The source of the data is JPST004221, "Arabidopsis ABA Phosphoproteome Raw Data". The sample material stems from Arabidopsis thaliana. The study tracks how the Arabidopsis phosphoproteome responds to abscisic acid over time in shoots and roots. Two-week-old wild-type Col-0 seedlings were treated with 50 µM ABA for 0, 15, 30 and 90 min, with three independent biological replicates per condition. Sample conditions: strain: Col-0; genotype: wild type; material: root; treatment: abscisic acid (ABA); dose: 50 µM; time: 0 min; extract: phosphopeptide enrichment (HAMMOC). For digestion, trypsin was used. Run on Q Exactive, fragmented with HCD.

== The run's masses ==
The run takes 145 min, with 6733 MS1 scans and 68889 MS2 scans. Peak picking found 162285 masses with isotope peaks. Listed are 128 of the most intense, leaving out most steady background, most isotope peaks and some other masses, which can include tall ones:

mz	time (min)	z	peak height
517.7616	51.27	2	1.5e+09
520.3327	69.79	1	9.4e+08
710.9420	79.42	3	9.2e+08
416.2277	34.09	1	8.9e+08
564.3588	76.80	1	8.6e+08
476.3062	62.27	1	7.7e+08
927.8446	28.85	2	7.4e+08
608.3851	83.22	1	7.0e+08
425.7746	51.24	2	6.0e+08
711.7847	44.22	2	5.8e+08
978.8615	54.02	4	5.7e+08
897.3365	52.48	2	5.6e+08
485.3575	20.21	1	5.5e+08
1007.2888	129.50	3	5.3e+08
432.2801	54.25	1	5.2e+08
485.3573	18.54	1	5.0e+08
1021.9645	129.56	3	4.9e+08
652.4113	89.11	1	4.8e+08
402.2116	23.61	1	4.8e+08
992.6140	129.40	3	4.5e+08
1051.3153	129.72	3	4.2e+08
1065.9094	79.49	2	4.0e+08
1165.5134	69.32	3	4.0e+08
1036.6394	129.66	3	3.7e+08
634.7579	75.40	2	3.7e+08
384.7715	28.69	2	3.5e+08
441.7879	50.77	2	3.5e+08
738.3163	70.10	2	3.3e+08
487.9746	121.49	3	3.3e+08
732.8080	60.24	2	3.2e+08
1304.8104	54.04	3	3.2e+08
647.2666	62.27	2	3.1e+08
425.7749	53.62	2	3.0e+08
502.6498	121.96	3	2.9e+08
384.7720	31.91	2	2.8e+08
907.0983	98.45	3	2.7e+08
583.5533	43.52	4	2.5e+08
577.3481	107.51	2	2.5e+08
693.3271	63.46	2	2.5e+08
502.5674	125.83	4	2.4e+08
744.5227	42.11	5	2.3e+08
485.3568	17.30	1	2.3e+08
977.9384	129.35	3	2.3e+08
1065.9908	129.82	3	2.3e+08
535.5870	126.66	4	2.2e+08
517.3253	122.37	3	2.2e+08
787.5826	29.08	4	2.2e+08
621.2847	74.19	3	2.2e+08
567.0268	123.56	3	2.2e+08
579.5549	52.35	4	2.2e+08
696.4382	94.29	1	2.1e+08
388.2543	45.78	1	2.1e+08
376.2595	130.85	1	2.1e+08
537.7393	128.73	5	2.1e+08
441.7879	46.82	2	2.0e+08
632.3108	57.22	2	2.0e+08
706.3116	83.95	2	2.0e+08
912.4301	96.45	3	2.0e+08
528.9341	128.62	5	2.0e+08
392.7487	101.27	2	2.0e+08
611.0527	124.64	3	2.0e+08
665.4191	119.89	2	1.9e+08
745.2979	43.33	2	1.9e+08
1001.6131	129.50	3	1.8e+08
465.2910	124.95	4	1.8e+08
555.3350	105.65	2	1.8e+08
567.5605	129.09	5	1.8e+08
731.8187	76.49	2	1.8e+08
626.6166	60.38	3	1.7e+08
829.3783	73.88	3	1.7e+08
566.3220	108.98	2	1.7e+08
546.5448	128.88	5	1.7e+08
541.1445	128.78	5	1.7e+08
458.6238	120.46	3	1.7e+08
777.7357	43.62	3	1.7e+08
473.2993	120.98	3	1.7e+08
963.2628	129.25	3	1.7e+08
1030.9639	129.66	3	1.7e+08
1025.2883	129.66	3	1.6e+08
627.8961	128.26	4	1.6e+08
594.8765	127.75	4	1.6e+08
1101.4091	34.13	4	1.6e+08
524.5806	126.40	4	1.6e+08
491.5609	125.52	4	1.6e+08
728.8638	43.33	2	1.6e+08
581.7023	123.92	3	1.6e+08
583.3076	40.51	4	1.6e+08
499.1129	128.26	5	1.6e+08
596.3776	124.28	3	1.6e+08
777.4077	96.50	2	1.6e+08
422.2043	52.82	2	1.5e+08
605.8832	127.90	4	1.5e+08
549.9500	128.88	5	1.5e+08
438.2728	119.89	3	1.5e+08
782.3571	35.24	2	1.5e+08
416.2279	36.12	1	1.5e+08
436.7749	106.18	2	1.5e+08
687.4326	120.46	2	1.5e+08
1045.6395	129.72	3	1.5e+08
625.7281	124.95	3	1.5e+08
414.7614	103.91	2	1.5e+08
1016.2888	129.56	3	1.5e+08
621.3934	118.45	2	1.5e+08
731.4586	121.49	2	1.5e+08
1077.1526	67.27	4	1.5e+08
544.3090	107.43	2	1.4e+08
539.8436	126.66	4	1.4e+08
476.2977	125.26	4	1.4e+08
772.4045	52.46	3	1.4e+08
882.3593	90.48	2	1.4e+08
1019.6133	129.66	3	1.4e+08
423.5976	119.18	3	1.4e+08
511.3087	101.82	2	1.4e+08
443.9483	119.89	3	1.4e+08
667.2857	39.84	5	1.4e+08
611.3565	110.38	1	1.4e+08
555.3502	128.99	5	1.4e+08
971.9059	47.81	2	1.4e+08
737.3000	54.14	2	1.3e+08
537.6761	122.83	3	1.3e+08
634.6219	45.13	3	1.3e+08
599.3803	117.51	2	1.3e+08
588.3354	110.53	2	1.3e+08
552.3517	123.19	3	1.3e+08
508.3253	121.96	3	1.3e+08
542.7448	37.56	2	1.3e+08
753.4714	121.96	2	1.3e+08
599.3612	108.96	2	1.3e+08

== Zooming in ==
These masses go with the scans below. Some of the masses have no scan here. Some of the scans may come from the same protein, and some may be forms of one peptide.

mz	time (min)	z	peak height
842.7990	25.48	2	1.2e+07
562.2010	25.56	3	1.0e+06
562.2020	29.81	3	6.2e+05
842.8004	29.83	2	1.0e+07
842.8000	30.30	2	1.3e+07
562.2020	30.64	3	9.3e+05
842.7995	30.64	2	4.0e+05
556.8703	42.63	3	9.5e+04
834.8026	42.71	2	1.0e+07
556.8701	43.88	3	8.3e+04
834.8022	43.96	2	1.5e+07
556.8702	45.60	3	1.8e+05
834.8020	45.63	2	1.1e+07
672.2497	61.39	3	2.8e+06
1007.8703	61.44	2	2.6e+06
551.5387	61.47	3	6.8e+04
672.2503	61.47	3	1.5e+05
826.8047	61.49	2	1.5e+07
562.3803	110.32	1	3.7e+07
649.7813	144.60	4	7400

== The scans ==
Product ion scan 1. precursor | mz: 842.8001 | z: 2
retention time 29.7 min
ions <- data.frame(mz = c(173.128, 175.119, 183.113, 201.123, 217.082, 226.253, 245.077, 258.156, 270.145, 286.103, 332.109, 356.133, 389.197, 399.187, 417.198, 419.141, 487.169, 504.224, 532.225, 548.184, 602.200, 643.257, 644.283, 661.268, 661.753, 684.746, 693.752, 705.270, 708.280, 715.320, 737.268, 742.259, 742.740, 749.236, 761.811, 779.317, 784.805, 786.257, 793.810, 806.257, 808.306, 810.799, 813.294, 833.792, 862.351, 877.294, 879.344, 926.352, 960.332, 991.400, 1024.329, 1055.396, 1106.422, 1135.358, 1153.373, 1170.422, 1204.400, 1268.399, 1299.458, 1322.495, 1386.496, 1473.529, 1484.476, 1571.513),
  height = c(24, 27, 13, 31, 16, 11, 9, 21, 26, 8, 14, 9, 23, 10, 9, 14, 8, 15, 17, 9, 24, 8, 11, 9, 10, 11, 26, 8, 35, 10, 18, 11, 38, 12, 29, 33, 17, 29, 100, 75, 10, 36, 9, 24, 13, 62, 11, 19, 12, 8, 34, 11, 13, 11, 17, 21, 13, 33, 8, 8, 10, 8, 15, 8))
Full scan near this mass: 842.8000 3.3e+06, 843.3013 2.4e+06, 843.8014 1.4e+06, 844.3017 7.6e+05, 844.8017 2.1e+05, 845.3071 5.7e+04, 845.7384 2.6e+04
Suggested sequence: ISSEDEM[+15.9949]AGM[+15.9949]DMT[+79.9663]R
Est. probability: 99%
Peak assignments:
175.12	y1+
356.13	y2+
487.17	y3+
602.20	y4+
749.24	y5+
806.26	y6+
877.29	y7+
1024.33	y8+
1153.37	y9+
1268.40	y10+
1484.48	y12+
742.74	y12++
1571.51	y13+
786.26	y13++
201.12	b2+
417.20	b4+
532.23	b5+
661.27	b6+
808.31	b7+
879.34	b8+
258.16	y2-H3PO4+
389.20	y3-H3PO4+
504.22	y4-H3PO4+
708.28	y6-H3PO4+
742.26	y6-CH4SO+
779.32	y7-H3PO4+
813.29	y7-CH4SO+
926.35	y8-H3PO4+
960.33	y8-CH4SO+
1055.40	y9-H3PO4+
1135.36	y9-H2O+
1170.42	y10-H3PO4+
1204.40	y10-CH4SO+
1299.46	y11-H3PO4+
1386.50	y12-H3PO4+
693.75	y12-H3PO4++
1473.53	y13-H3PO4+
737.27	y13-H3PO4++
183.11	b2-H2O+
270.15	b3-H2O+
399.19	b4-H2O+
643.26	b6-H2O+
173.13	a2+
793.81	precursor-H3PO4++
810.80	precursor-CH4SO++
833.79	precursor-H2O++
217.08	int. SE
245.08	int. ED
332.11	int. SED
419.14	int. SSED

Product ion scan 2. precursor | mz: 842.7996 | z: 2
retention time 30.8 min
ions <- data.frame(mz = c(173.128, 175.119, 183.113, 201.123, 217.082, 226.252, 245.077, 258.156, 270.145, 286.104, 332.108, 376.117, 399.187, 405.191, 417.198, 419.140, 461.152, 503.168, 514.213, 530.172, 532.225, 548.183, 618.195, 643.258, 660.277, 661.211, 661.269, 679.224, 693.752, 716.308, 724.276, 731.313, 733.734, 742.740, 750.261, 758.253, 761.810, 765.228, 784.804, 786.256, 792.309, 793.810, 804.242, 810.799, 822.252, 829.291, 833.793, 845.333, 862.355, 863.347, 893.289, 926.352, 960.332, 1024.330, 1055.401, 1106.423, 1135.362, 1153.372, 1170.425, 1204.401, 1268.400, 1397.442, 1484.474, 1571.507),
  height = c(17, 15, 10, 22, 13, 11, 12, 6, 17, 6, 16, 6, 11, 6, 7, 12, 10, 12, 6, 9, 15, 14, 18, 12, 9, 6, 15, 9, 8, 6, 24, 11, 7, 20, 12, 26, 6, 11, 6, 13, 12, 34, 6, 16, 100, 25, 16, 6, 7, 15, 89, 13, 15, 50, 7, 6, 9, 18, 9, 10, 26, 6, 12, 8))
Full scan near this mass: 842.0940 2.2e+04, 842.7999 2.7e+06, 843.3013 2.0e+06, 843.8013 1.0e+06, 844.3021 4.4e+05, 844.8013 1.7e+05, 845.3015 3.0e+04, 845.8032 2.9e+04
The same precursor as scan 1. A modification may sit on another residue here, which would move the fragments between the two sites. Shared peaks include scan 1's y1+, y8+, y9+, y10+, y12+, y12++, y13+ and y13++.
Suggested sequence: ISSEDEMAGM[+15.9949]DM[+15.9949]T[+79.9663]R
Est. probability: 99%
Peak assignments:
175.12	y1+
503.17	y3+
618.20	y4+
765.23	y5+
822.25	y6+
893.29	y7+
1024.33	y8+
1153.37	y9+
1268.40	y10+
1397.44	y11+
1484.47	y12+
742.74	y12++
1571.51	y13+
786.26	y13++
201.12	b2+
417.20	b4+
532.23	b5+
661.27	b6+
792.31	b7+
863.35	b8+
258.16	y2-H3PO4+
405.19	y3-H3PO4+
724.28	y6-H3PO4+
758.25	y6-CH4SO+
804.24	y6-H2O+
829.29	y7-CH4SO+
926.35	y8-H3PO4+
960.33	y8-CH4SO+
1055.40	y9-H3PO4+
1135.36	y9-H2O+
1170.43	y10-H3PO4+
1204.40	y10-CH4SO+
693.75	y12-H3PO4++
733.73	y12-H2O++
183.11	b2-H2O+
270.15	b3-H2O+
399.19	b4-H2O+
514.21	b5-H2O+
643.26	b6-H2O+
845.33	b8-H2O+
173.13	a2+
793.81	precursor-H3PO4++
810.80	precursor-CH4SO++
833.79	precursor-H2O++
217.08	int. SE
245.08	int. ED
332.11	int. SED
376.12	int. DEM
419.14	int. SSED
461.15	int. SEDE

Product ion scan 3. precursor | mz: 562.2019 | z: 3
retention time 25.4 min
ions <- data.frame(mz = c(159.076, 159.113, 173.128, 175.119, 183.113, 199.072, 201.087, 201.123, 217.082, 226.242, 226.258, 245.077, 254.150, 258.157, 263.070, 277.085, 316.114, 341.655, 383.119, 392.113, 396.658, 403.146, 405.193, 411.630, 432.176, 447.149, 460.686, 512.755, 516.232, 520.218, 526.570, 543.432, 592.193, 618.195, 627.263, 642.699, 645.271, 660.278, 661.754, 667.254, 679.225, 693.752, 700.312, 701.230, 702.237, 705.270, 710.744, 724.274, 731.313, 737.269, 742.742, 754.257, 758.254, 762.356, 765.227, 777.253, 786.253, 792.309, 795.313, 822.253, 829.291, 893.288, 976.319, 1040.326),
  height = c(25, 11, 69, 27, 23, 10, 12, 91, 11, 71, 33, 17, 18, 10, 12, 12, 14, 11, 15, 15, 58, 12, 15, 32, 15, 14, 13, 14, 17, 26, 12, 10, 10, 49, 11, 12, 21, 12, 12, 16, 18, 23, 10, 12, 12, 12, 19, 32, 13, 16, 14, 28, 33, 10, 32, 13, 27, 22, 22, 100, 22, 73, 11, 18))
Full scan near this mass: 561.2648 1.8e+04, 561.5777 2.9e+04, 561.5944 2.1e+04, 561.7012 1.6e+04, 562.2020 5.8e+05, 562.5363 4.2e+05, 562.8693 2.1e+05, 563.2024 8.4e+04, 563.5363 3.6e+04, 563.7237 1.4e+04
The same neutral mass as scan 2, in a different charge state, but 5 min earlier. Shared peaks include scan 2's b7+, y1+, y4+, y5+, y6+, y7+, y12++ and y13++.
Suggested sequence: ISSEDEMAGM[+15.9949]DM[+15.9949]T[+79.9663]R
Est. probability: 99%
Peak assignments:
175.12	y1+
618.20	y4+
765.23	y5+
383.12	y5++
822.25	y6+
411.63	y6++
893.29	y7+
447.15	y7++
742.74	y12++
786.25	y13++
201.12	b2+
792.31	b7+
258.16	y2-H3PO4+
405.19	y3-H3PO4+
520.22	y4-H3PO4+
667.25	y5-H3PO4+
701.23	y5-CH4SO+
724.27	y6-H3PO4+
758.25	y6-CH4SO+
795.31	y7-H3PO4+
829.29	y7-CH4SO+
693.75	y12-H3PO4++
710.74	y12-CH4SO++
737.27	y13-H3PO4++
754.26	y13-CH4SO++
777.25	y13-H2O++
183.11	b2-H2O+
173.13	a2+
199.07	int. SE-H2O
217.08	int. SE
245.08	int. ED
263.07	int. M[+15.9949]D

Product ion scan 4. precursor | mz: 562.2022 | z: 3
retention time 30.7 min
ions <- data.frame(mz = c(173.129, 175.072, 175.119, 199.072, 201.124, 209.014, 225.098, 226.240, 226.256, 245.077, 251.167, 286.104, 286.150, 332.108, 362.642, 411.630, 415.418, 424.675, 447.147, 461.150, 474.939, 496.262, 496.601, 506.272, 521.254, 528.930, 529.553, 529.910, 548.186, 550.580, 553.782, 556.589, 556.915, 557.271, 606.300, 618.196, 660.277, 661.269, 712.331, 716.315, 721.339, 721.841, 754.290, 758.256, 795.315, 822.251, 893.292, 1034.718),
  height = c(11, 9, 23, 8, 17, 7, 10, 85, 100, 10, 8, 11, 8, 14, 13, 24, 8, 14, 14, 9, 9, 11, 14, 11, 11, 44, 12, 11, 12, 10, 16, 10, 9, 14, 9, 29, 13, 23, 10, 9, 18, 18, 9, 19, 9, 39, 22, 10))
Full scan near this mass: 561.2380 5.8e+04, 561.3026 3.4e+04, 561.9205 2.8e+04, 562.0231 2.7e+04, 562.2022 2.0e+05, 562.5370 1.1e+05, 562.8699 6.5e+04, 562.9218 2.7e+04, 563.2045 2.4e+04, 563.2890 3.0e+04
Same neutral mass as scan 2, in a different charge state and at about the same time. Shared peaks include that scan's b2+, b6+, y1+, y4+, y6+ and y7+.
Suggested sequence: ISSEDEMAGM[+15.9949]DM[+15.9949]T[+79.9663]R
Est. probability: 90%
Peak assignments:
175.12	y1+
618.20	y4+
822.25	y6+
411.63	y6++
893.29	y7+
447.15	y7++
201.12	b2+
661.27	b6+
758.26	y6-CH4SO+
362.64	y6-H3PO4++
795.32	y7-H3PO4+
173.13	a2+
332.11	int. SED
461.15	int. SEDE

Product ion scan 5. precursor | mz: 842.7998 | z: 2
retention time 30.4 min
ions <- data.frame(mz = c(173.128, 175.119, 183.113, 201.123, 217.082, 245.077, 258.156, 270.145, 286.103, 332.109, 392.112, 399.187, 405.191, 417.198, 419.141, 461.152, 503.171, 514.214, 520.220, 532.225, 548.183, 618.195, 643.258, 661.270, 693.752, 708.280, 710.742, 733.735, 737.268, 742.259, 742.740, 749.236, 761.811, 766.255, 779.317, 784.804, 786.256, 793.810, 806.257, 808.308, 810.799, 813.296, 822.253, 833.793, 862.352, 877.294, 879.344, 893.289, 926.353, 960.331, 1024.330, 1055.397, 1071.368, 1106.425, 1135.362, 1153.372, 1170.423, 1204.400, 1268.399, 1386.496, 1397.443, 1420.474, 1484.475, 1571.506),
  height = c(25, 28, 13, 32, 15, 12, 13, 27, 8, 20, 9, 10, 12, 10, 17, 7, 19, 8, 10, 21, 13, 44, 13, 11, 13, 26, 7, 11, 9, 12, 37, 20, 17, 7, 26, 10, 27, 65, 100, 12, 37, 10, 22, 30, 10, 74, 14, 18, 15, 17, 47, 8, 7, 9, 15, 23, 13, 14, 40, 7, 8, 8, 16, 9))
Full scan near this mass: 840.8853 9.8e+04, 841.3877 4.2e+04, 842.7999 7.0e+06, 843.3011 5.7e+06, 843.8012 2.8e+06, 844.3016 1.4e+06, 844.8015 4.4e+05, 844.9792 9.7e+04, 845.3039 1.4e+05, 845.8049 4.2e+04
Same neutral mass as scan 4, at another charge and at about the same time. A modification may sit on another residue here, which would move the fragments between the two sites. Shared peaks include that scan's b2+, b6+, y1+ and y4+.
Suggested sequence: ISSEDEM[+15.9949]AGMDM[+15.9949]T[+79.9663]R
Est. probability: 99%
Peak assignments:
175.12	y1+
503.17	y3+
618.20	y4+
749.24	y5+
806.26	y6+
877.29	y7+
1024.33	y8+
1153.37	y9+
1268.40	y10+
1397.44	y11+
1484.48	y12+
742.74	y12++
1571.51	y13+
786.26	y13++
201.12	b2+
417.20	b4+
532.23	b5+
661.27	b6+
808.31	b7+
879.34	b8+
258.16	y2-H3PO4+
405.19	y3-H3PO4+
520.22	y4-H3PO4+
708.28	y6-H3PO4+
742.26	y6-CH4SO+
779.32	y7-H3PO4+
813.30	y7-CH4SO+
926.35	y8-H3PO4+
960.33	y8-CH4SO+
1055.40	y9-H3PO4+
1135.36	y9-H2O+
1170.42	y10-H3PO4+
1204.40	y10-CH4SO+
1386.50	y12-H3PO4+
1420.47	y12-CH4SO+
693.75	y12-H3PO4++
710.74	y12-CH4SO++
733.74	y12-H2O++
737.27	y13-H3PO4++
183.11	b2-H2O+
270.15	b3-H2O+
399.19	b4-H2O+
514.21	b5-H2O+
643.26	b6-H2O+
173.13	a2+
793.81	precursor-H3PO4++
810.80	precursor-CH4SO++
833.79	precursor-H2O++
217.08	int. SE
245.08	int. ED
332.11	int. SED
392.11	int. DEM[+15.9949]
419.14	int. SSED
461.15	int. SEDE

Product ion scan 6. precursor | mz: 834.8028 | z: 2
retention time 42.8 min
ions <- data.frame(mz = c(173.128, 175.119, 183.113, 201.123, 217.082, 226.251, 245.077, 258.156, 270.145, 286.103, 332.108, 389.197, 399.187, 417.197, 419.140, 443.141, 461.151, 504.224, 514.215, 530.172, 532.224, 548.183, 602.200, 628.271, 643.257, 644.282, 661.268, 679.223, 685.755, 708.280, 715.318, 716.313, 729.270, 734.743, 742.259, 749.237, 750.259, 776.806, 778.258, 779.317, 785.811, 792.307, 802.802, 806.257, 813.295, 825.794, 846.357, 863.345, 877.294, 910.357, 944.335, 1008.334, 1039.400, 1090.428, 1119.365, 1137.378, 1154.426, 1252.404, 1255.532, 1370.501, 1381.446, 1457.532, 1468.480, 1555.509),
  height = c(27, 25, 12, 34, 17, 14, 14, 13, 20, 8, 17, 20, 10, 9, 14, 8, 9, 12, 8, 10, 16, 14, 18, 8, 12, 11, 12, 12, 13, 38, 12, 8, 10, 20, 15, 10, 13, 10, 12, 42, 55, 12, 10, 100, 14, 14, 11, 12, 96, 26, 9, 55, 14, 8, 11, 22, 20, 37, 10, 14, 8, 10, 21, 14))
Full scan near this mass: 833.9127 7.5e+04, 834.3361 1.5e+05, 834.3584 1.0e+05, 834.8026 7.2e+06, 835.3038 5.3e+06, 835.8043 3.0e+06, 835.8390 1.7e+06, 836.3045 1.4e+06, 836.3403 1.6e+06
Compared with scan 3, the neutral mass is about 15.99 Da lighter. Shared peaks include scan 3's b2+, b7+ and y1+. Moved by the same mass, divided by the ion's charge: scan 3's y4+ to 602.20, y5+ to 749.24, y6+ to 806.26, y7+ to 877.29, y12++ to 734.74.
Suggested sequence: ISSEDEMAGM[+15.9949]DMT[+79.9663]R
Est. probability: 99%
Peak assignments:
175.12	y1+
602.20	y4+
749.24	y5+
806.26	y6+
877.29	y7+
1008.33	y8+
1137.38	y9+
1252.40	y10+
1381.45	y11+
1468.48	y12+
734.74	y12++
1555.51	y13+
778.26	y13++
201.12	b2+
417.20	b4+
532.22	b5+
661.27	b6+
792.31	b7+
863.35	b8+
258.16	y2-H3PO4+
389.20	y3-H3PO4+
504.22	y4-H3PO4+
708.28	y6-H3PO4+
742.26	y6-CH4SO+
779.32	y7-H3PO4+
813.30	y7-CH4SO+
910.36	y8-H3PO4+
944.34	y8-CH4SO+
1039.40	y9-H3PO4+
1119.37	y9-H2O+
1154.43	y10-H3PO4+
1370.50	y12-H3PO4+
685.76	y12-H3PO4++
1457.53	y13-H3PO4+
729.27	y13-H3PO4++
183.11	b2-H2O+
270.15	b3-H2O+
399.19	b4-H2O+
514.22	b5-H2O+
643.26	b6-H2O+
173.13	a2+
785.81	precursor-H3PO4++
802.80	precursor-CH4SO++
825.79	precursor-H2O++
217.08	int. SE
245.08	int. ED
332.11	int. SED
419.14	int. SSED
461.15	int. SEDE

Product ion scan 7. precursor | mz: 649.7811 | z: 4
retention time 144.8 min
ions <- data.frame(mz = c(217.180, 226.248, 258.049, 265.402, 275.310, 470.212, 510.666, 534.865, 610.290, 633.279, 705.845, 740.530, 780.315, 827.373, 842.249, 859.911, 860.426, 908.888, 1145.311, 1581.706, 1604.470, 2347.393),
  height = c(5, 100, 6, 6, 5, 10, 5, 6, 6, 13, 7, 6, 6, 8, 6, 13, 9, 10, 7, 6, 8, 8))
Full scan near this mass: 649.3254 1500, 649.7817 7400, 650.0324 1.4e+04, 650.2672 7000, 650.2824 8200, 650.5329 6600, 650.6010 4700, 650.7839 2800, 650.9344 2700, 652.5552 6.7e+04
Suggested sequence: HGGFAYM[+15.9949]YFDDDES[+79.9663]HKAIQLR
Est. probability: 60%
Peak assignments:
827.37	y13++
908.89	y14++
470.21	b5+
633.28	b6+
780.32	b7+
859.91	y14-H3PO4++

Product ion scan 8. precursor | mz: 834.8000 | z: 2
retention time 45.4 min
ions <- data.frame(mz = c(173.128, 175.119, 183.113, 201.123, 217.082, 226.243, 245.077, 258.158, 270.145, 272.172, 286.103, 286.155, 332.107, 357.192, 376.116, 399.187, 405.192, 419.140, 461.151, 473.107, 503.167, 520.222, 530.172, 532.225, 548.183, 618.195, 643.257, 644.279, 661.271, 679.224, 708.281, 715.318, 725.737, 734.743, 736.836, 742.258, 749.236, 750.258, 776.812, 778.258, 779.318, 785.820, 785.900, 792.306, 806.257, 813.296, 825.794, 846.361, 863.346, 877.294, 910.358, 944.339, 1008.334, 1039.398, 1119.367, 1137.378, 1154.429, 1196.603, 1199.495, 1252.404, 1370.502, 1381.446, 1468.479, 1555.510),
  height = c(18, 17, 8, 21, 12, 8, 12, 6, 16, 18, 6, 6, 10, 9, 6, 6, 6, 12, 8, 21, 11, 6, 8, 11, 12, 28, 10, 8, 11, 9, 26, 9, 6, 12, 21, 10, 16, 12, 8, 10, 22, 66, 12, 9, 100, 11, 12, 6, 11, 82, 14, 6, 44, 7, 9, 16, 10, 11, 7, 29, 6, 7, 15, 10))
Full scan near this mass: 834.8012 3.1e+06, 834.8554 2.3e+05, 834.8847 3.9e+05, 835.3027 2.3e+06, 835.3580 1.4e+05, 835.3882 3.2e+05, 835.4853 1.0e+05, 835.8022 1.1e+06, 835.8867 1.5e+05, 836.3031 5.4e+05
Same precursor as scan 6, but 3 min later. A modification may sit on another residue here, which would move the fragments between the two sites. The peaks in common include scan 6's y8+, y9+, y10+, y11+, y12+, y12++, y13+ and y13++.
Suggested sequence: ISSEDEMAGMDM[+15.9949]T[+79.9663]R
Est. probability: 99%
Peak assignments:
175.12	y1+
503.17	y3+
618.20	y4+
749.24	y5+
806.26	y6+
877.29	y7+
1008.33	y8+
1137.38	y9+
1252.40	y10+
1381.45	y11+
1468.48	y12+
734.74	y12++
1555.51	y13+
778.26	y13++
201.12	b2+
532.23	b5+
661.27	b6+
792.31	b7+
863.35	b8+
258.16	y2-H3PO4+
405.19	y3-H3PO4+
520.22	y4-H3PO4+
708.28	y6-H3PO4+
742.26	y6-CH4SO+
779.32	y7-H3PO4+
813.30	y7-CH4SO+
910.36	y8-H3PO4+
944.34	y8-CH4SO+
1039.40	y9-H3PO4+
1119.37	y9-H2O+
1154.43	y10-H3PO4+
1370.50	y12-H3PO4+
725.74	y12-H2O++
183.11	b2-H2O+
270.15	b3-H2O+
399.19	b4-H2O+
643.26	b6-H2O+
173.13	a2+
785.82	precursor-H3PO4++
825.79	precursor-H2O++
217.08	int. SE
245.08	int. ED
332.11	int. SED
376.12	int. DEM
419.14	int. SSED
461.15	int. SEDE

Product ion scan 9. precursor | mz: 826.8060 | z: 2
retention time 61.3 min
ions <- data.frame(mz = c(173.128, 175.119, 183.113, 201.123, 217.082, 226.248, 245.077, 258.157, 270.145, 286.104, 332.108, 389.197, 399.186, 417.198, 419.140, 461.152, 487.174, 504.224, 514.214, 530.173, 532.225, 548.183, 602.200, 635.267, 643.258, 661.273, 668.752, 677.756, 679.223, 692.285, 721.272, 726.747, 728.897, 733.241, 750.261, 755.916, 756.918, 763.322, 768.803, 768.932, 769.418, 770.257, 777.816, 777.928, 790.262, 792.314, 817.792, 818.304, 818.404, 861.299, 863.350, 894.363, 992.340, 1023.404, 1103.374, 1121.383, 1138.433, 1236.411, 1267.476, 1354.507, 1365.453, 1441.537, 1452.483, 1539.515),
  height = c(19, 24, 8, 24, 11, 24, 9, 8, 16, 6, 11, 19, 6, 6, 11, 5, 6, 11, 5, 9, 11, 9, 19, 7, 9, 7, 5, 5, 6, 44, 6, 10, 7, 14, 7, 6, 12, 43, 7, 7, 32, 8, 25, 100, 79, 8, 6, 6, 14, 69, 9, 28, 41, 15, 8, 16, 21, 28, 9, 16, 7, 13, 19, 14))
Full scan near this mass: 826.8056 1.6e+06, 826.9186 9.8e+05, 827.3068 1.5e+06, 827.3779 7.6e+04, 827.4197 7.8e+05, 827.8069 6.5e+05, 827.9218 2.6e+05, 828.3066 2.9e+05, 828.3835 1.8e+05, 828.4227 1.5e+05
Compared with scan 8, the neutral mass is about 15.99 Da lighter. Shared peaks include that scan's b2+, b5+, b6+, b7+, b8+ and y1+. Shifted by that mass: that scan's y3+ to 487.17, y4+ to 602.20, y5+ to 733.24, y6+ to 790.26, y7+ to 861.30.
Suggested sequence: ISSEDEMAGMDMT[+79.9663]R
Est. probability: 99%
Peak assignments:
175.12	y1+
487.17	y3+
602.20	y4+
733.24	y5+
790.26	y6+
861.30	y7+
992.34	y8+
1121.38	y9+
1236.41	y10+
1365.45	y11+
1452.48	y12+
726.75	y12++
1539.52	y13+
770.26	y13++
201.12	b2+
417.20	b4+
532.23	b5+
661.27	b6+
792.31	b7+
863.35	b8+
258.16	y2-H3PO4+
389.20	y3-H3PO4+
504.22	y4-H3PO4+
635.27	y5-H3PO4+
692.29	y6-H3PO4+
763.32	y7-H3PO4+
894.36	y8-H3PO4+
1023.40	y9-H3PO4+
1103.37	y9-H2O+
1138.43	y10-H3PO4+
1267.48	y11-H3PO4+
1354.51	y12-H3PO4+
677.76	y12-H3PO4++
1441.54	y13-H3PO4+
721.27	y13-H3PO4++
183.11	b2-H2O+
270.15	b3-H2O+
399.19	b4-H2O+
514.21	b5-H2O+
643.26	b6-H2O+
173.13	a2+
777.82	precursor-H3PO4++
817.79	precursor-H2O++
217.08	int. SE
245.08	int. ED
332.11	int. SED
419.14	int. SSED
461.15	int. SEDE

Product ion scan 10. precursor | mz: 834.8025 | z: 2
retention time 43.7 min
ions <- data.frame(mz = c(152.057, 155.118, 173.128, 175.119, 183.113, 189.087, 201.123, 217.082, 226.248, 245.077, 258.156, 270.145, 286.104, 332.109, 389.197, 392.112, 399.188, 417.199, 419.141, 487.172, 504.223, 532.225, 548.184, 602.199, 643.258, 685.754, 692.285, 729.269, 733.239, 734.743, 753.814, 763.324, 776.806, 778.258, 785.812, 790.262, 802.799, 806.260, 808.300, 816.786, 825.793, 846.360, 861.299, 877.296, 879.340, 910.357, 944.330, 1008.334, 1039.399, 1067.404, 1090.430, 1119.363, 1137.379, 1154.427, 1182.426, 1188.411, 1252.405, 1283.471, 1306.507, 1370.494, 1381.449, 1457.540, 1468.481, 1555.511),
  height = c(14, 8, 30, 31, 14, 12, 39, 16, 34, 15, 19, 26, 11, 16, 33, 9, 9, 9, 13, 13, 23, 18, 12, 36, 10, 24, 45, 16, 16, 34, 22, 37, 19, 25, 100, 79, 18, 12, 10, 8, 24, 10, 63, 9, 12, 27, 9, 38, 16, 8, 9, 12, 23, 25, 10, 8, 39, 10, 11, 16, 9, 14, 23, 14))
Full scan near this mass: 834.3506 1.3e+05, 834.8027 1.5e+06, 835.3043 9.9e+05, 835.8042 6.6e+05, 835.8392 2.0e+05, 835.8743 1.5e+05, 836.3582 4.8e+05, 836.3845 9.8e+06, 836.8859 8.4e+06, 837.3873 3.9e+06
The same precursor as scan 6. A modification may sit on another residue here, which would move the fragments between the two sites. Recurring here: that scan's y8+, y9+, y10+, y11+, y12+, y12++, y13+ and y13++.
Suggested sequence: ISSEDEM[+15.9949]AGMDMT[+79.9663]R
Est. probability: 99%
Peak assignments:
175.12	y1+
487.17	y3+
602.20	y4+
733.24	y5+
790.26	y6+
861.30	y7+
1008.33	y8+
1137.38	y9+
1252.41	y10+
1381.45	y11+
1468.48	y12+
734.74	y12++
1555.51	y13+
778.26	y13++
201.12	b2+
417.20	b4+
532.23	b5+
808.30	b7+
879.34	b8+
1067.40	b10+
1182.43	b11+
258.16	y2-H3PO4+
389.20	y3-H3PO4+
504.22	y4-H3PO4+
692.29	y6-H3PO4+
763.32	y7-H3PO4+
910.36	y8-H3PO4+
1039.40	y9-H3PO4+
1119.36	y9-H2O+
1154.43	y10-H3PO4+
1188.41	y10-CH4SO+
1283.47	y11-H3PO4+
1370.49	y12-H3PO4+
685.75	y12-H3PO4++
1457.54	y13-H3PO4+
729.27	y13-H3PO4++
183.11	b2-H2O+
270.15	b3-H2O+
399.19	b4-H2O+
643.26	b6-H2O+
173.13	a2+
785.81	precursor-H3PO4++
802.80	precursor-CH4SO++
825.79	precursor-H2O++
189.09	int. SE-CO
217.08	int. SE
245.08	int. ED
332.11	int. SED
392.11	int. DEM[+15.9949]
419.14	int. SSED

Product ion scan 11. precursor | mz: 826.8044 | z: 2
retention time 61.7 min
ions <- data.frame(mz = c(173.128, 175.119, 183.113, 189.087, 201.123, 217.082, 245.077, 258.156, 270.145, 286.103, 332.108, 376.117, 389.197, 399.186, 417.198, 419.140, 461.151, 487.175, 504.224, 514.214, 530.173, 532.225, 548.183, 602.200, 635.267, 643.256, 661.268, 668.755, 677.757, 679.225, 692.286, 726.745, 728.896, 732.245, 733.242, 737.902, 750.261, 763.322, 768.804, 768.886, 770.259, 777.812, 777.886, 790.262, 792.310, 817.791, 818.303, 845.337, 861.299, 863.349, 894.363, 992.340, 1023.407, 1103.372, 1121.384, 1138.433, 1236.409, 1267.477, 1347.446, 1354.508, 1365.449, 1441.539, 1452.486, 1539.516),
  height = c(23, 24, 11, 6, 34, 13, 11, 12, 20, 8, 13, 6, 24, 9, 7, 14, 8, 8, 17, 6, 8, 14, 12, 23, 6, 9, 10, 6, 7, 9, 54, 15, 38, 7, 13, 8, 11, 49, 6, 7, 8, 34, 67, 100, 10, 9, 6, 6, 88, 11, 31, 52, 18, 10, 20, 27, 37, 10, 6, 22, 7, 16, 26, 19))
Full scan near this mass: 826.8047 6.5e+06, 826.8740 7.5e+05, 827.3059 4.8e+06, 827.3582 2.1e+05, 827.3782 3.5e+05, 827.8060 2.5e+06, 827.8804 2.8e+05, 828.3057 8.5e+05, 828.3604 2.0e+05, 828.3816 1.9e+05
The same precursor as scan 9 and at about the same time. Shared peaks include that scan's y8+, y9+, y10+, y11+, y12+, y12++, y13+ and y13++.
Suggested sequence: ISSEDEMAGMDMT[+79.9663]R
Est. probability: 99%
Peak assignments:
175.12	y1+
487.18	y3+
602.20	y4+
733.24	y5+
790.26	y6+
861.30	y7+
992.34	y8+
1121.38	y9+
1236.41	y10+
1365.45	y11+
1452.49	y12+
726.75	y12++
1539.52	y13+
770.26	y13++
201.12	b2+
417.20	b4+
532.23	b5+
661.27	b6+
792.31	b7+
863.35	b8+
258.16	y2-H3PO4+
389.20	y3-H3PO4+
504.22	y4-H3PO4+
635.27	y5-H3PO4+
692.29	y6-H3PO4+
763.32	y7-H3PO4+
894.36	y8-H3PO4+
1023.41	y9-H3PO4+
1103.37	y9-H2O+
1138.43	y10-H3PO4+
1267.48	y11-H3PO4+
1347.45	y11-H2O+
1354.51	y12-H3PO4+
677.76	y12-H3PO4++
1441.54	y13-H3PO4+
183.11	b2-H2O+
270.15	b3-H2O+
399.19	b4-H2O+
514.21	b5-H2O+
643.26	b6-H2O+
845.34	b8-H2O+
173.13	a2+
777.81	precursor-H3PO4++
817.79	precursor-H2O++
189.09	int. SE-CO
217.08	int. SE
245.08	int. ED
332.11	int. SED
376.12	int. DEM
419.14	int. SSED
461.15	int. SEDE

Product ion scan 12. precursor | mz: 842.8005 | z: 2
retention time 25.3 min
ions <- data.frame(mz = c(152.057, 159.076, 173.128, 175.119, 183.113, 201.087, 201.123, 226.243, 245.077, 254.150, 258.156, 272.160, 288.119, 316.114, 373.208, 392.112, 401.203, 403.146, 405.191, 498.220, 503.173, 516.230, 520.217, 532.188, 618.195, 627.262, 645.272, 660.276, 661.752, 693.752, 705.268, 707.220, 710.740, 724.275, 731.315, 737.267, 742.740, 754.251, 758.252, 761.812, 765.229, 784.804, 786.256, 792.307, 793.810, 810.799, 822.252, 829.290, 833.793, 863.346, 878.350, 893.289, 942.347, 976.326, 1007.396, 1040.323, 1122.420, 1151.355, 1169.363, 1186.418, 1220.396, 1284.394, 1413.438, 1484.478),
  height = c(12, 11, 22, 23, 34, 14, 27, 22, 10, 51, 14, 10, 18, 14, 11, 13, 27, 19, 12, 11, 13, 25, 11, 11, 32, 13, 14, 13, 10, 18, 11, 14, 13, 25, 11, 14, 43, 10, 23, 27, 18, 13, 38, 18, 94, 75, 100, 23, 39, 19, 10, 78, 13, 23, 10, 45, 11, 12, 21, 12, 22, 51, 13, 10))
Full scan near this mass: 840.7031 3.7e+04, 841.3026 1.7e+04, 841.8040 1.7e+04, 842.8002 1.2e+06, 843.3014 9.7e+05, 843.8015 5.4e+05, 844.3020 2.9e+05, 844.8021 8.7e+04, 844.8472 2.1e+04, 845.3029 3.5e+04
Same precursor as scan 1, but 4 min earlier. A modification may sit on another residue here, which would move the fragments between the two sites. Recurring here: that scan's b2+, y1+, y12+, y12++ and y13++.
Suggested sequence: ISSEDEMAGM[+15.9949]DM[+15.9949]T[+79.9663]R
Est. probability: 99%
Peak assignments:
175.12	y1+
503.17	y3+
618.20	y4+
765.23	y5+
822.25	y6+
893.29	y7+
1484.48	y12+
742.74	y12++
786.26	y13++
201.12	b2+
792.31	b7+
863.35	b8+
258.16	y2-H3PO4+
405.19	y3-H3PO4+
520.22	y4-H3PO4+
724.28	y6-H3PO4+
758.25	y6-CH4SO+
829.29	y7-CH4SO+
693.75	y12-H3PO4++
710.74	y12-CH4SO++
737.27	y13-H3PO4++
183.11	b2-H2O+
173.13	a2+
793.81	precursor-H3PO4++
810.80	precursor-CH4SO++
833.79	precursor-H2O++
245.08	int. ED

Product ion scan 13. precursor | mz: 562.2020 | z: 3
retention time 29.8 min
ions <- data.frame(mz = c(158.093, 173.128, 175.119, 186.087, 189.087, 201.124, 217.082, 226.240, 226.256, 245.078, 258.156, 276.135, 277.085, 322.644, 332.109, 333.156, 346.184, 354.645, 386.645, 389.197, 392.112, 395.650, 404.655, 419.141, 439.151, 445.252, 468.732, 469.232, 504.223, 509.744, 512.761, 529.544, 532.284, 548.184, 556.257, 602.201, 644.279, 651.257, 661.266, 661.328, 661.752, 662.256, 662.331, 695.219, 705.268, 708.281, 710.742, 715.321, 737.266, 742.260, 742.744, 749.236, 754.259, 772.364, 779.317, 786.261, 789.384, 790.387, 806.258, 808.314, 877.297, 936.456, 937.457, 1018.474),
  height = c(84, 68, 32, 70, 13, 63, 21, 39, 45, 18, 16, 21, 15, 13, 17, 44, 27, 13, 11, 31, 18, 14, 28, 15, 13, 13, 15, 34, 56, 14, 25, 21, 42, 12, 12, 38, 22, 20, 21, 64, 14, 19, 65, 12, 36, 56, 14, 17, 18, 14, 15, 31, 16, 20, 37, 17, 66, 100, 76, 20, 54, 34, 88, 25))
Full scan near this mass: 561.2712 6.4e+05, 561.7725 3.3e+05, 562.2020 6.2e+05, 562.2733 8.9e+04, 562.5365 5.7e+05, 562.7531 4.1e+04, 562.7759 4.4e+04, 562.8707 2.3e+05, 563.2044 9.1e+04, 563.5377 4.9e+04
The same precursor as scan 3, but 4 min later. A modification may sit on another residue here, which would move the fragments between the two sites. Shared peaks include scan 3's b2+, y1+, y12++ and y13++.
Suggested sequence: ISSEDEM[+15.9949]AGM[+15.9949]DMT[+79.9663]R
Est. probability: 99%
Peak assignments:
175.12	y1+
602.20	y4+
749.24	y5+
806.26	y6+
877.30	y7+
439.15	y7++
742.74	y12++
786.26	y13++
201.12	b2+
661.27	b6+
158.09	y1-NH3+
258.16	y2-H3PO4+
389.20	y3-H3PO4+
504.22	y4-H3PO4+
651.26	y5-H3PO4+
708.28	y6-H3PO4+
742.26	y6-CH4SO+
354.65	y6-H3PO4++
779.32	y7-H3PO4+
710.74	y12-CH4SO++
737.27	y13-H3PO4++
754.26	y13-CH4SO++
173.13	a2+
529.54	precursor-H3PO4+++
332.11	int. SED
392.11	int. DEM[+15.9949]
419.14	int. SSED
Another precursor seems to contribute: NAFQESVGNR/2 at m/z 561.27, with b2+ 186.09, b3+ 333.16, y3+ 346.18, y4+ 445.25, y5+ 532.28, y6+ 661.33, y7+ 789.38, y8+ 936.46

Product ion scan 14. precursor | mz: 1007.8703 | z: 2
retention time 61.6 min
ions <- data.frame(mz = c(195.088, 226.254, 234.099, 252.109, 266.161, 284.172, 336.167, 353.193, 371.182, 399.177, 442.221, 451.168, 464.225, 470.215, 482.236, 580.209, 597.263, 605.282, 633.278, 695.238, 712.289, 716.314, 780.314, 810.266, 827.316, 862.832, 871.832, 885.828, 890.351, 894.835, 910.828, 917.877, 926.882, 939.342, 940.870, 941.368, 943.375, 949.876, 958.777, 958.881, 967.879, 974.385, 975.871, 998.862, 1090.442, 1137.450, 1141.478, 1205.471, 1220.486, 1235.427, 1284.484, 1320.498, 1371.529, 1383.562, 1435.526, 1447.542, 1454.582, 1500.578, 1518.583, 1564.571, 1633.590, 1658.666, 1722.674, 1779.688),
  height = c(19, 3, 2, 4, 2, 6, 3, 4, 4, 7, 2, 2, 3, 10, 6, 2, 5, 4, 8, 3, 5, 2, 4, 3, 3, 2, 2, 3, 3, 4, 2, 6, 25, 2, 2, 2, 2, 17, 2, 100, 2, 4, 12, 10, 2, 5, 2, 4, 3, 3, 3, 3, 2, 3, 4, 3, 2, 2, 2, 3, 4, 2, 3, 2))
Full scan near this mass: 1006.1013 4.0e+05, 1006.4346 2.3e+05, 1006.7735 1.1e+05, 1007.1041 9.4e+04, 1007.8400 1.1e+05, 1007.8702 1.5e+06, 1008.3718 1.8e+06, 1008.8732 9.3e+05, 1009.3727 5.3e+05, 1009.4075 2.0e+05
Suggested sequence: HGGFAYM[+15.9949]YFDDDES[+79.9663]HK
Est. probability: 99%
Peak assignments:
284.17	y2+
451.17	y3+
580.21	y4+
695.24	y5+
810.27	y6+
1235.43	y9+
910.83	y14++
939.34	y15++
195.09	b2+
252.11	b3+
399.18	b4+
470.22	b5+
633.28	b6+
780.31	b7+
943.38	b8+
1090.44	b9+
1205.47	b10+
1320.50	b11+
1435.53	b12+
1564.57	b13+
266.16	y2-H2O+
353.19	y3-H3PO4+
482.24	y4-H3PO4+
597.26	y5-H3PO4+
712.29	y6-H3PO4+
827.32	y7-H3PO4+
974.39	y8-H3PO4+
1137.45	y9-H3PO4+
1284.48	y10-H3PO4+
1447.54	y11-H3PO4+
1518.58	y12-H3PO4+
1722.67	y14-H3PO4+
1779.69	y15-H3PO4+
890.35	y15-H3PO4++
234.10	b3-H2O+
716.31	b7-CH4SO+
1141.48	b10-CH4SO+
1371.53	b12-CH4SO+
1500.58	b13-CH4SO+
1633.59	b14-H3PO4+
885.83	b15-H3PO4++
371.18	a4+
442.22	a5+
605.28	a6+
958.88	precursor-H3PO4++
975.87	precursor-CH4SO++
998.86	precursor-H2O++

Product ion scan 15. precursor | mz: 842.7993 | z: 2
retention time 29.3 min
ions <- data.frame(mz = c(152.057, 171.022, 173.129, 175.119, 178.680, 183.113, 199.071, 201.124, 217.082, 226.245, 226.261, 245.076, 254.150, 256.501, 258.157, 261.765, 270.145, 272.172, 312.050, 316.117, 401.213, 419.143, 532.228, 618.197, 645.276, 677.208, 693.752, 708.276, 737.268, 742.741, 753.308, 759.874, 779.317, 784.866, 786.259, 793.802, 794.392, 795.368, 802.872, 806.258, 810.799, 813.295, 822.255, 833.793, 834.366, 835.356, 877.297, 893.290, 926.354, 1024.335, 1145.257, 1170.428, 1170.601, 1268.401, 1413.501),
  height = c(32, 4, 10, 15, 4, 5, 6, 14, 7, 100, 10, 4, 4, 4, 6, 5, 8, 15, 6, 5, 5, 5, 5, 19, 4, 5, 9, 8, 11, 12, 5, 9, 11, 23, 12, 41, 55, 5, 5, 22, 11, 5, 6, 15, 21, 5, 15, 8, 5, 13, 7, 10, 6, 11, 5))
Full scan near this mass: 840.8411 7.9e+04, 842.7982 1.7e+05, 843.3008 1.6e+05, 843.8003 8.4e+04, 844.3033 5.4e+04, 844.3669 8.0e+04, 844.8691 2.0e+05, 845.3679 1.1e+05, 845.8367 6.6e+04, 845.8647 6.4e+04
The same neutral mass as scan 13, in a different charge state and at about the same time. A modification may sit on another residue here, which would move the fragments between the two sites. Recurring here: that scan's b2+, y1+, y6+, y7+, y12++ and y13++.
Suggested sequence: ISSEDEM[+15.9949]AGMDM[+15.9949]T[+79.9663]R
Est. probability: 85%
Not ruled out: ISSEDEM[+15.9949]AGM[+15.9949]DMT[+79.9663]R (15%)
The doubt is over which residue is modified.
Peak assignments (top candidate):
175.12	y1+
618.20	y4+
806.26	y6+
877.30	y7+
1024.34	y8+
1268.40	y10+
742.74	y12++
786.26	y13++
201.12	b2+
532.23	b5+
258.16	y2-H3PO4+
708.28	y6-H3PO4+
779.32	y7-H3PO4+
813.30	y7-CH4SO+
926.35	y8-H3PO4+
1170.43	y10-H3PO4+
693.75	y12-H3PO4++
737.27	y13-H3PO4++
183.11	b2-H2O+
270.15	b3-H2O+
173.13	a2+
810.80	precursor-CH4SO++
833.79	precursor-H2O++
199.07	int. SE-H2O
217.08	int. SE
245.08	int. ED
419.14	int. SSED

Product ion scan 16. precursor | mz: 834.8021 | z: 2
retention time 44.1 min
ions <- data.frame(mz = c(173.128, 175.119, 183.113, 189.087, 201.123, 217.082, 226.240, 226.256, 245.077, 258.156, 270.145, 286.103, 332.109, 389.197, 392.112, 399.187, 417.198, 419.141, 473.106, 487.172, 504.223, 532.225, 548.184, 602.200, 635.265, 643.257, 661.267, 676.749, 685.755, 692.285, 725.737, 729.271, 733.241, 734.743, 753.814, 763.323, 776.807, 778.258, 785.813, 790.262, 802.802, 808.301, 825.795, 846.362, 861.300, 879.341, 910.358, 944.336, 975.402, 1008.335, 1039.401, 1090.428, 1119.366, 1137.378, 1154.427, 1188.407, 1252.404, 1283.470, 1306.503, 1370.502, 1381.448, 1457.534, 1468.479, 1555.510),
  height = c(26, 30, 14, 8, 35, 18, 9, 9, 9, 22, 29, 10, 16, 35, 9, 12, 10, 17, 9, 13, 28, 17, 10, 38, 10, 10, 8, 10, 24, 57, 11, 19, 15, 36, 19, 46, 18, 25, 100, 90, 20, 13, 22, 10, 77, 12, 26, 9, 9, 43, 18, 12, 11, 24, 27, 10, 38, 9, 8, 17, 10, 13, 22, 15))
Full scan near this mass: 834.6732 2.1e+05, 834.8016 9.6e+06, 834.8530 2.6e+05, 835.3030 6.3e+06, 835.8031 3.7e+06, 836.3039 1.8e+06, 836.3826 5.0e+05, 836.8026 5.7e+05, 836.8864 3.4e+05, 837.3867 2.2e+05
The same precursor as scan 10 and at about the same time. Shared peaks include that scan's y8+, y9+, y10+, y11+, y12+, y12++, y13+ and y13++.
Suggested sequence: ISSEDEM[+15.9949]AGMDMT[+79.9663]R
Est. probability: 99%
Peak assignments:
175.12	y1+
487.17	y3+
602.20	y4+
733.24	y5+
790.26	y6+
861.30	y7+
1008.34	y8+
1137.38	y9+
1252.40	y10+
1381.45	y11+
1468.48	y12+
734.74	y12++
1555.51	y13+
778.26	y13++
201.12	b2+
417.20	b4+
532.23	b5+
661.27	b6+
808.30	b7+
879.34	b8+
258.16	y2-H3PO4+
389.20	y3-H3PO4+
504.22	y4-H3PO4+
635.27	y5-H3PO4+
692.29	y6-H3PO4+
763.32	y7-H3PO4+
910.36	y8-H3PO4+
944.34	y8-CH4SO+
1039.40	y9-H3PO4+
1119.37	y9-H2O+
1154.43	y10-H3PO4+
1188.41	y10-CH4SO+
1283.47	y11-H3PO4+
1370.50	y12-H3PO4+
685.76	y12-H3PO4++
725.74	y12-H2O++
1457.53	y13-H3PO4+
729.27	y13-H3PO4++
183.11	b2-H2O+
270.15	b3-H2O+
399.19	b4-H2O+
643.26	b6-H2O+
173.13	a2+
785.81	precursor-H3PO4++
802.80	precursor-CH4SO++
825.80	precursor-H2O++
189.09	int. SE-CO
217.08	int. SE
245.08	int. ED
332.11	int. SED
392.11	int. DEM[+15.9949]
419.14	int. SSED

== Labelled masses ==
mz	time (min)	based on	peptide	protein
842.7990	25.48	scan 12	ISSEDEMAGM[+15.9949]DM[+15.9949]T[+79.9663]R	AMT1-1
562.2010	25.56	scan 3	ISSEDEMAGM[+15.9949]DM[+15.9949]T[+79.9663]R	AMT1-1
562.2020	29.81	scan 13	ISSEDEM[+15.9949]AGM[+15.9949]DMT[+79.9663]R	AMT1-1
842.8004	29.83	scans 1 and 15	ISSEDEM[+15.9949]AGM[+15.9949]DMT[+79.9663]R	AMT1-1
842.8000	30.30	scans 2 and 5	ISSEDEMAGM[+15.9949]DM[+15.9949]T[+79.9663]R	AMT1-1
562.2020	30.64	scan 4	ISSEDEMAGM[+15.9949]DM[+15.9949]T[+79.9663]R	AMT1-1
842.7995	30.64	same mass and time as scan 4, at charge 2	ISSEDEMAGM[+15.9949]DM[+15.9949]T[+79.9663]R	AMT1-1
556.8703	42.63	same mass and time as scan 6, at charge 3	ISSEDEMAGM[+15.9949]DMT[+79.9663]R	AMT1-1
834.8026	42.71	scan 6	ISSEDEMAGM[+15.9949]DMT[+79.9663]R	AMT1-1
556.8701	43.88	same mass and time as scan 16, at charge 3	ISSEDEM[+15.9949]AGMDMT[+79.9663]R	AMT1-1
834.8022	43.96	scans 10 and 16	ISSEDEM[+15.9949]AGMDMT[+79.9663]R	AMT1-1
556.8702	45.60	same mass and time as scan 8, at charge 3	ISSEDEMAGMDM[+15.9949]T[+79.9663]R	AMT1-1
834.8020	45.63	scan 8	ISSEDEMAGMDM[+15.9949]T[+79.9663]R	AMT1-1
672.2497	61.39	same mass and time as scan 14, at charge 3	HGGFAYM[+15.9949]YFDDDES[+79.9663]HK	AMT1-1
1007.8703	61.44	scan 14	HGGFAYM[+15.9949]YFDDDES[+79.9663]HK	AMT1-1
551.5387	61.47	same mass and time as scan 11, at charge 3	ISSEDEMAGMDMT[+79.9663]R	AMT1-1
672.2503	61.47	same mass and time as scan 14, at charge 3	HGGFAYM[+15.9949]YFDDDES[+79.9663]HK	AMT1-1
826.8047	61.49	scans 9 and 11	ISSEDEMAGMDMT[+79.9663]R	AMT1-1
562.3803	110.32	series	probably a PEG-type polymer or detergent, one of a series 44.026 Da apart in neutral mass	-
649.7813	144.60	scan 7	HGGFAYM[+15.9949]YFDDDES[+79.9663]HKAIQLR (uncertain)	AMT1-1, if the peptide is right

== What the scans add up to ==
- Scans 1, 2, 3, 4, 5, 6, 8, 9, 10, 11, 12, 13, 14, 15 and 16: 2 peptides of Ammonium transporter 1 member 1 (AMT1-1, P54144). These scans cover residues 448-477 of its 501 residues. Scan 7 may belong here too.